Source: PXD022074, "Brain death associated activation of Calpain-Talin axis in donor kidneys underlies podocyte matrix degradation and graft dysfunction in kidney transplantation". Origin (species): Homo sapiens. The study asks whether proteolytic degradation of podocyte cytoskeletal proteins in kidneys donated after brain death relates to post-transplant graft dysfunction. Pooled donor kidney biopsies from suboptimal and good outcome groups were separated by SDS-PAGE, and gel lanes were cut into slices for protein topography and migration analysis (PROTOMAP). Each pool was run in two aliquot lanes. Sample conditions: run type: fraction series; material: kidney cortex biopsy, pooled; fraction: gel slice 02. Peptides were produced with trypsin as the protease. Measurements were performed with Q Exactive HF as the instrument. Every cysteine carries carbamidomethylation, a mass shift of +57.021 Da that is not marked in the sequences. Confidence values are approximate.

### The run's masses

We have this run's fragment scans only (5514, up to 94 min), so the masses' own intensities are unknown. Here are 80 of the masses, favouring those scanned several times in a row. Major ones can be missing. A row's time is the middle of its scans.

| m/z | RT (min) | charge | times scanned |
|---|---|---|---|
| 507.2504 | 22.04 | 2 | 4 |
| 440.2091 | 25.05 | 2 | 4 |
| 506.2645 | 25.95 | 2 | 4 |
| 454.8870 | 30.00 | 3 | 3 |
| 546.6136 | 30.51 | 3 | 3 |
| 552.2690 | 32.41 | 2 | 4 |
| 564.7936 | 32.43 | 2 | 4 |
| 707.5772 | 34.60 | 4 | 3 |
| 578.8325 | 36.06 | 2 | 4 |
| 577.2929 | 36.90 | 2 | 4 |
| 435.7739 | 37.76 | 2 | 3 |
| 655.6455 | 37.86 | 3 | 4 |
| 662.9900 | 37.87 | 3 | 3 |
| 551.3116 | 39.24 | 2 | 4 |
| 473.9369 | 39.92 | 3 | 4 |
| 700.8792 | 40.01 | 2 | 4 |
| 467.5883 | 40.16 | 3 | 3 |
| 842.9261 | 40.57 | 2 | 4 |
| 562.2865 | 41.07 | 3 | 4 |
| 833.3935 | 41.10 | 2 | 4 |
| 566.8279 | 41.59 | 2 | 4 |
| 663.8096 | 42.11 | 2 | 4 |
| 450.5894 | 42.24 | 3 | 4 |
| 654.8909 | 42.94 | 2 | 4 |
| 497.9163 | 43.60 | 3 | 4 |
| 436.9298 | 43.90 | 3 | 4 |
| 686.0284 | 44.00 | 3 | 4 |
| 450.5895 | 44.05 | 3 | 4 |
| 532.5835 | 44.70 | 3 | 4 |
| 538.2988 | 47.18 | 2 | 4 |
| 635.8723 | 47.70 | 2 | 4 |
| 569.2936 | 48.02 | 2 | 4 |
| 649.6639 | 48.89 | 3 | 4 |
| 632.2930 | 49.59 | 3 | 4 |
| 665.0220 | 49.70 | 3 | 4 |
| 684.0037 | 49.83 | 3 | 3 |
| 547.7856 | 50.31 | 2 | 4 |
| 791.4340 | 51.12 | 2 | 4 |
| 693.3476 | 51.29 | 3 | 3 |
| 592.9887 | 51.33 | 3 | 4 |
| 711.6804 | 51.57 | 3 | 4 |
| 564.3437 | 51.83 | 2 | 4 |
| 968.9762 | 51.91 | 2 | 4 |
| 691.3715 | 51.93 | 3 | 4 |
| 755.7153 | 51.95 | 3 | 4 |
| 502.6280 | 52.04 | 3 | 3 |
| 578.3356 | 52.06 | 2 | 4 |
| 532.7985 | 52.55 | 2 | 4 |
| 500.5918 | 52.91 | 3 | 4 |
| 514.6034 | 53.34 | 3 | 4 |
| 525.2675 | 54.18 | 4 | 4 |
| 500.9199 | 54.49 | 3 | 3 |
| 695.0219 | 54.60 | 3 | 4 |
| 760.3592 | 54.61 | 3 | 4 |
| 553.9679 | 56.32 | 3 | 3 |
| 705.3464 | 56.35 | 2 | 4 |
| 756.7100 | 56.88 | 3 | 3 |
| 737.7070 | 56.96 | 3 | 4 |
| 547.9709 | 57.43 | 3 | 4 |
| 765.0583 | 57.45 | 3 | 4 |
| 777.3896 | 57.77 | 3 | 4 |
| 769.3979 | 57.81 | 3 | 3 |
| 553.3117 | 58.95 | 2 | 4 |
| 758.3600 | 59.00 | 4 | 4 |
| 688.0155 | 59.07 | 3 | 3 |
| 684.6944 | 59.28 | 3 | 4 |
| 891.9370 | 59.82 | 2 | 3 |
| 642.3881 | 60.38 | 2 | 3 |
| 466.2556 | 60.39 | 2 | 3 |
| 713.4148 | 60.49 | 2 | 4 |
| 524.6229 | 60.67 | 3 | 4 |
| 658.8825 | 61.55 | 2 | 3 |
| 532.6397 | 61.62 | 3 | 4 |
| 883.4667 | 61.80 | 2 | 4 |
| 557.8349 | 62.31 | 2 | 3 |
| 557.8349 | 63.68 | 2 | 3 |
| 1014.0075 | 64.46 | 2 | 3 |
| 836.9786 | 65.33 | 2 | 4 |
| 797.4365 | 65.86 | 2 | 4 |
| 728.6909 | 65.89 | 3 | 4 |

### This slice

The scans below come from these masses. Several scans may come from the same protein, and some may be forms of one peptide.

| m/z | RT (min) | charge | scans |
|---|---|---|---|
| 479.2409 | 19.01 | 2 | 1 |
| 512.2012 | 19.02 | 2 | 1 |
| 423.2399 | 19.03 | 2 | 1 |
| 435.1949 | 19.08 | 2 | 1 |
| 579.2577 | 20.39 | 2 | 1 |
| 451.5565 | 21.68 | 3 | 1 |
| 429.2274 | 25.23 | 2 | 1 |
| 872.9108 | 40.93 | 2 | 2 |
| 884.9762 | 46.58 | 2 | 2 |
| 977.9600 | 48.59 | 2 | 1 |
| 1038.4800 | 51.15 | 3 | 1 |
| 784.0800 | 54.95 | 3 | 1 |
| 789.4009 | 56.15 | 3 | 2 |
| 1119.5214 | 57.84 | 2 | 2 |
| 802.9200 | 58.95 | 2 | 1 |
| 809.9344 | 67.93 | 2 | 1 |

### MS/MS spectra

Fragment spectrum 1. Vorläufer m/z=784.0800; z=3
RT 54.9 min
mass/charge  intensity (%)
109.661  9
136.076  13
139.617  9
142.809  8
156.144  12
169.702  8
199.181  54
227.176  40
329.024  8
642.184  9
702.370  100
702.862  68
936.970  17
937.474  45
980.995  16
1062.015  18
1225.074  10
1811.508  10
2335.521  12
Best hit: no reliable match

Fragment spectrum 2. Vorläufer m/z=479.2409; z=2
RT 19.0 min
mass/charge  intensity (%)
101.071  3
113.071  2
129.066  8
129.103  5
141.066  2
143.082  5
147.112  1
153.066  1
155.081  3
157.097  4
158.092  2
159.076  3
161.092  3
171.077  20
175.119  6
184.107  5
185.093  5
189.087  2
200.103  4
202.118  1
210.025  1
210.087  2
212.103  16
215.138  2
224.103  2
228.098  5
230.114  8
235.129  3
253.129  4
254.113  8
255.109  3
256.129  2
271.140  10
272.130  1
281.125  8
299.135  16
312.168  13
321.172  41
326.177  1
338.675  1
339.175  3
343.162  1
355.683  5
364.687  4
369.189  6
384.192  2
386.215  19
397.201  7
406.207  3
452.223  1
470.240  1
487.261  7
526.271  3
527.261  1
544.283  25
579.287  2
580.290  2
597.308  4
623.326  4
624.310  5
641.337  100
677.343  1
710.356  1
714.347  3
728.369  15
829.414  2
Best hit: AGTSPGTPNR
Est. probability: 99%
Fragment ions:
101.07,a2
129.07,b2
141.07,internal-GT-H2O
155.08,internal-PG
157.10,internal-SP-CO
158.09,y1-NH3
159.08,internal-GT
161.09,internal-TS-CO
171.08,internal-TS-H2O
175.12,y1
185.09,internal-SP
189.09,internal-TS
202.12,a3
212.10,b3-H2O
230.11,b3
256.13,internal-PGT
299.14,b4-H2O
312.17,y6-H2O²⁺
321.17,y6²⁺
343.16,internal-GTSP
355.68,y7-H2O²⁺
364.69,y7²⁺
369.19,y3-NH3
386.22,y3
406.21,y8-H2O²⁺
470.24,parent-H2O²⁺
487.26,y4
526.27,y5-H2O
527.26,y5-NH3
544.28,y5
623.33,y6-H2O
624.31,y6-NH3
641.34,y6
710.36,y7-H2O
728.37,y7
829.41,y8

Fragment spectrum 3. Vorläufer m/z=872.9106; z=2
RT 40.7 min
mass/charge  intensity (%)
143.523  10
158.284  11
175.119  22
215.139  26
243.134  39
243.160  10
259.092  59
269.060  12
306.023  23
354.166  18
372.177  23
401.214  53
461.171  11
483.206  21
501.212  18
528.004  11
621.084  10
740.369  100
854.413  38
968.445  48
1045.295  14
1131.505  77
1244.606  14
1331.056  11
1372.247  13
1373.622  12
Best hit: EIEELYNNPQNPER
Est. probability: 99%
Fragment ions:
175.12,y1
215.14,a2
243.13,b2
259.09,internal-EE
354.17,b3-H2O
372.18,b3
401.21,y3
483.21,b4-H2O
501.21,b4
740.37,y6
854.41,y7
968.45,y8
1131.51,y9
1244.61,y10
1373.62,y11

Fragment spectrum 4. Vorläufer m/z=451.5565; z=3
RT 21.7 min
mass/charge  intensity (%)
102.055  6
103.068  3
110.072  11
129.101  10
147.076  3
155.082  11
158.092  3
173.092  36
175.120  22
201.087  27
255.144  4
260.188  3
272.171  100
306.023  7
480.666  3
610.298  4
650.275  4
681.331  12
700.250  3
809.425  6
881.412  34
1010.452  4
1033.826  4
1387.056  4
Best hit: AEAEAGSPRPDPR
Est. probability: 55%
Fragment ions:
102.06,E immonium
158.09,y1-NH3
173.09,a2
175.12,y1
201.09,b2
255.14,y2-NH3
272.17,y2

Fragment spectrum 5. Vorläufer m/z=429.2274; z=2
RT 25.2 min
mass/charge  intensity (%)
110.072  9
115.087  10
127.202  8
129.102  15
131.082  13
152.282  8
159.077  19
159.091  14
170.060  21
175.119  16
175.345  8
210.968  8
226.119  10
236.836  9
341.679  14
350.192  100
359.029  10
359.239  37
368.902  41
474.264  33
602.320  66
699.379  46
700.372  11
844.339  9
Best hit: GTPQDLAR
Est. probability: 99%
Fragment ions:
131.08,a2
159.08,b2
175.12,y1
226.12,internal-PQ
341.68,y6-NH3²⁺
350.19,y6²⁺
359.24,y3
474.26,y4
602.32,y5
699.38,y6

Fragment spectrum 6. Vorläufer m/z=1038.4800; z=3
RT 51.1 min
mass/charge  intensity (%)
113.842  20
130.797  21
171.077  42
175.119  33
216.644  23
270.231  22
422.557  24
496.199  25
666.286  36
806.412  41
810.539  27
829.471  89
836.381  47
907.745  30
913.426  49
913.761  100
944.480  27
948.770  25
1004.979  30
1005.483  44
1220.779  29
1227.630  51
Best hit: unassigned

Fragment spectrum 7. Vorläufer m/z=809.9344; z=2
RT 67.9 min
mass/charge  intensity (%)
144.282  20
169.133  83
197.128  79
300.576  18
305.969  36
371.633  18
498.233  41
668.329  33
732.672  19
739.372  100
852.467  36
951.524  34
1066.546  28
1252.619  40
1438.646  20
Best hit: AVPVWDVLASGYVSR
Est. probability: 90%
Fragment ions:
169.13,internal-VP-CO
197.13,internal-VP
498.23,internal-PVWD
668.33,b6
739.37,y7
852.47,y8
951.52,b9
1066.55,y10
1252.62,y11

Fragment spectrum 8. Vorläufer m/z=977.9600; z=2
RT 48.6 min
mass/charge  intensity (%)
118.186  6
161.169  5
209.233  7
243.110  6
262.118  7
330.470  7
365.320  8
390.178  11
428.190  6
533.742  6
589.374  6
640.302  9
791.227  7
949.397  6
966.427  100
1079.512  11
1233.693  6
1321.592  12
Best hit: FNQMLNQIPNDYQSSR
Est. probability: 90%
Fragment ions:
243.11,internal-NQ
262.12,b2
390.18,b3
640.30,y5
949.40,y8-NH3
966.43,y8
1079.51,y9

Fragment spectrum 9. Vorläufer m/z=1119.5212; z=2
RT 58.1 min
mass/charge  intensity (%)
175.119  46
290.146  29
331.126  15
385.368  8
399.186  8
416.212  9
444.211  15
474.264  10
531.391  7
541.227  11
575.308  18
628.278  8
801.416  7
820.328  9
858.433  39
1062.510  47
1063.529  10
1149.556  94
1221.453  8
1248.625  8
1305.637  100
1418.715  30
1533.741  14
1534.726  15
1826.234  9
Best hit: SGADLNM[Oxidation]DIGVSGFGPETAIDR
Est. probability: 99%
Fragment ions:
175.12,y1
290.15,y2
331.13,b4
399.19,internal-PETA
416.21,a5
444.21,b5
474.26,y4
541.23,b6-NH3
575.31,y5
801.42,y7
820.33,b8
858.43,y8
1062.51,y10
1149.56,y11
1248.63,y12
1305.64,y13
1418.72,y14
1533.74,y15

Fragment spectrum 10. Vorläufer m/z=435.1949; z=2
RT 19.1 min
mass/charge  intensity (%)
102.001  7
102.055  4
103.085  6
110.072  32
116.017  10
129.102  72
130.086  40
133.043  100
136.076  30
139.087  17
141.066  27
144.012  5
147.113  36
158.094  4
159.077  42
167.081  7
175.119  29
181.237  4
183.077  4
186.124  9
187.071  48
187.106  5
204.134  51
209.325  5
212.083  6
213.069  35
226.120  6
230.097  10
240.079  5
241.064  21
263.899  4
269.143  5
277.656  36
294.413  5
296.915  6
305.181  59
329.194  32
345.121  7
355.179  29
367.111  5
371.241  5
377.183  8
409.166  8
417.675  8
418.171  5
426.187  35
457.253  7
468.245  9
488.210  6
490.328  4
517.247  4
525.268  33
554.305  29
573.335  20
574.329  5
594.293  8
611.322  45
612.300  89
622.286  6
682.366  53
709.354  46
Best hit: CPSGYTGK
Est. probability: 99%
Fragment ions:
129.10,y1-H2O
130.09,y1-NH3
133.04,a1
136.08,Y immonium
141.07,internal-TG-H2O
147.11,y1
159.08,internal-TG
186.12,y2-H2O
187.11,y2-NH3
204.13,y2
230.10,a2
240.08,b2-H2O
305.18,y3
345.12,b3
355.18,y7²⁺
426.19,parent-H2O²⁺
468.25,y4
525.27,y5
594.29,y6-H2O
612.30,y6
709.35,y7
Probably co-isolated: GEAGPQGPR [z=2] - y1 175.12, b2 187.07, y3 329.19, y4 457.25, y5 554.31, y6 611.32, y7 682.37

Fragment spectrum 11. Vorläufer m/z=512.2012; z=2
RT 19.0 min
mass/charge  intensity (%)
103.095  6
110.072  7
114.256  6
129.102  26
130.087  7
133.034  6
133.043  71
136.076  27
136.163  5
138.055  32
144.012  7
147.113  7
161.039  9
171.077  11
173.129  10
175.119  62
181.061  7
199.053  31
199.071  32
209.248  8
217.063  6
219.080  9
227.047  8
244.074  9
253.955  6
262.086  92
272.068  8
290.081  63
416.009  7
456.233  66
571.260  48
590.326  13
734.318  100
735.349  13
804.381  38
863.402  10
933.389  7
Best hit: CEYDGSHR
Est. probability: 98%
Fragment ions:
110.07,H immonium
133.04,a1
136.08,Y immonium
175.12,y1
262.09,a2
272.07,b2-H2O
290.08,b2
456.23,y4
571.26,y5
734.32,y6

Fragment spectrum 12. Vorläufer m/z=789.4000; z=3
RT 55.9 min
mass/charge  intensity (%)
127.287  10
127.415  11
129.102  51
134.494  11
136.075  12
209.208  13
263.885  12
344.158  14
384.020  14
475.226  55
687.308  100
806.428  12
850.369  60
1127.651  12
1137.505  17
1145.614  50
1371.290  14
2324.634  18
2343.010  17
Best hit: LKPDTPYTITVSSLYPDGEGGR
Est. probability: 60%
Fragment ions:
136.08,Y immonium
344.16,y7²⁺
475.23,y5
687.31,y7
850.37,y8
1137.51,y11

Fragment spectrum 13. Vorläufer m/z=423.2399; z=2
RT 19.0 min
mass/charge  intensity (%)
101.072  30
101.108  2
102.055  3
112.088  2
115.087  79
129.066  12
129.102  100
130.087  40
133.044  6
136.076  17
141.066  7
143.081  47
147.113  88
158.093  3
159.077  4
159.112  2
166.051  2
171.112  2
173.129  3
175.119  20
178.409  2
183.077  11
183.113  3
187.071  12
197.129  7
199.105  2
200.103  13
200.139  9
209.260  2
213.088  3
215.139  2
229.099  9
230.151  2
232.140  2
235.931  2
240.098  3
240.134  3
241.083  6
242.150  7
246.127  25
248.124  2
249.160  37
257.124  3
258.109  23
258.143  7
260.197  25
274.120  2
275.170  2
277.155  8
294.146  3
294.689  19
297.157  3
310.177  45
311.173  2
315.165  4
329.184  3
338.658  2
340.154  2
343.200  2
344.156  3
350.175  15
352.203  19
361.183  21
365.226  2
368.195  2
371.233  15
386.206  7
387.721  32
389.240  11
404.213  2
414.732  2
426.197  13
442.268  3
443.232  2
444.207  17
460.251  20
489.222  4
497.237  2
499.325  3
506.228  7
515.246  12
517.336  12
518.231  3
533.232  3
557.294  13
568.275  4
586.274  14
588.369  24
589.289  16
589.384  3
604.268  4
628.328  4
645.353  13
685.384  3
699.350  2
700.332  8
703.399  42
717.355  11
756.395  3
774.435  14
Best hit: AADAKELK
Est. probability: 99%
Fragment ions:
101.11,K immonium
102.06,E immonium
115.09,a2
129.10,y1-H2O
130.09,y1-NH3
143.08,b2
147.11,y1
159.08,internal-AD-CO
187.07,internal-AD
200.14,internal-AK
230.15,internal-KE-CO
240.10,b3-H2O
240.13,internal-KE-H2O
258.11,b3
258.14,internal-KE
260.20,y2
294.69,y5²⁺
311.17,internal-AKE-H2O
315.17,internal-DAK
329.18,internal-AKE
343.20,y6-H2O²⁺
352.20,y6²⁺
371.23,y3-H2O
386.21,internal-ADAK
387.72,y7²⁺
389.24,y3
442.27,internal-AKEL
444.21,internal-DAKE
499.33,y4-H2O
517.34,y4
568.28,b6-H2O
588.37,y5
685.38,y6-H2O
703.40,y6
774.44,y7

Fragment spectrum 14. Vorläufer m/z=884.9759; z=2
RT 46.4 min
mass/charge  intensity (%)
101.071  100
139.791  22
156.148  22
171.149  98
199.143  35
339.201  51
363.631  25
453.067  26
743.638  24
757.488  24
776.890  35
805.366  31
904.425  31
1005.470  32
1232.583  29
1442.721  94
Best hit: VVQPIQVTVSENVDNK
Est. probability: 90%
Fragment ions:
171.15,a2
199.14,b2
776.89,y14-H2O²⁺
805.37,y7
904.43,y8
1005.47,y9
1232.58,y11
1442.72,y13

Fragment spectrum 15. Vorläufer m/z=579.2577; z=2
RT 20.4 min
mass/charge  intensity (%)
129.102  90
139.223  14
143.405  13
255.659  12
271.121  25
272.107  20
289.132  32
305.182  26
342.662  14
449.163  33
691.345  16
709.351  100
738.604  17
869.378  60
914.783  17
Best hit: CKCPSGYTGK
Est. probability: 90%
Fragment ions:
129.10,y1-H2O
271.12,b2-H2O
272.11,b2-NH3
289.13,b2
305.18,y3
449.16,b3
691.35,y7-H2O
709.35,y7
869.38,y8

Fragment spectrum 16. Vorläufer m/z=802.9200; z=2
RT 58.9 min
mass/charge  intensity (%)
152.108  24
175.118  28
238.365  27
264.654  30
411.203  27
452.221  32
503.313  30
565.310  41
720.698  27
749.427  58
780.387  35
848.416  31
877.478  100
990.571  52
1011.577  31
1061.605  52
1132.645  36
Best hit: ADANTAAIQAILYNR
Est. probability: 99%
Fragment ions:
175.12,y1
452.22,y3
565.31,y4
749.43,y6
877.48,y7
990.57,y8
1061.61,y9
1132.65,y10

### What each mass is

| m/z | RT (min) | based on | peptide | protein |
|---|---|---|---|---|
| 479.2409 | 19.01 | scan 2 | AGTSPGTPNR | LRP1 |
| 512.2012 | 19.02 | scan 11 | CEYDGSHR | LRP1 |
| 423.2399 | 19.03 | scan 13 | AADAKELK | COL12A1 |
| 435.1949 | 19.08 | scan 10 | CPSGYTGK | LRP2 |
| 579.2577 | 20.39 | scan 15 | CKCPSGYTGK | LRP2 |
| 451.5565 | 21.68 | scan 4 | AEAEAGSPRPDPR (uncertain) | EPPK1, if the peptide is right |
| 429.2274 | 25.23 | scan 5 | GTPQDLAR | TLN1 |
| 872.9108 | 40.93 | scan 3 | EIEELYNNPQNPER | MGAM |
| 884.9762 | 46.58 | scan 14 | VVQPIQVTVSENVDNK | LRP2 |
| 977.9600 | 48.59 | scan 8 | FNQMLNQIPNDYQSSR | COL12A1 |
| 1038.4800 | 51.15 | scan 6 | unlabelled | - |
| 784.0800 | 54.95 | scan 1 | unlabelled | - |
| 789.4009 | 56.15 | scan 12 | LKPDTPYTITVSSLYPDGEGGR (uncertain) | COL12A1, if the peptide is right |
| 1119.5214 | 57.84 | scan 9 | SGADLNM[Oxidation]DIGVSGFGPETAIDR | LRP2 |
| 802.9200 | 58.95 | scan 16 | ADANTAAIQAILYNR | MT-ND5 |
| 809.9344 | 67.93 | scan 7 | AVPVWDVLASGYVSR | EPPK1 |

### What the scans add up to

- Scans 2 and 11: 2 peptides of Prolow-density lipoprotein receptor-related protein 1 (LRP1, Q07954). These scans cover residues 2245-2254 and 2404-2411 of its 4544 residues.
- Scans 8 and 13: 2 peptides of Collagen alpha-1(XII) chain (COL12A1, Q99715). These scans cover residues 278-285 and 2923-2938 of its 3063 residues. Scan 12 may belong here too.
- Scans 9, 10, 14 and 15: 4 peptides of Low-density lipoprotein receptor-related protein 2 (LRP2, P98164). These scans cover residues 4399-4408, 4481-4502 and 4535-4550 of its 4655 residues.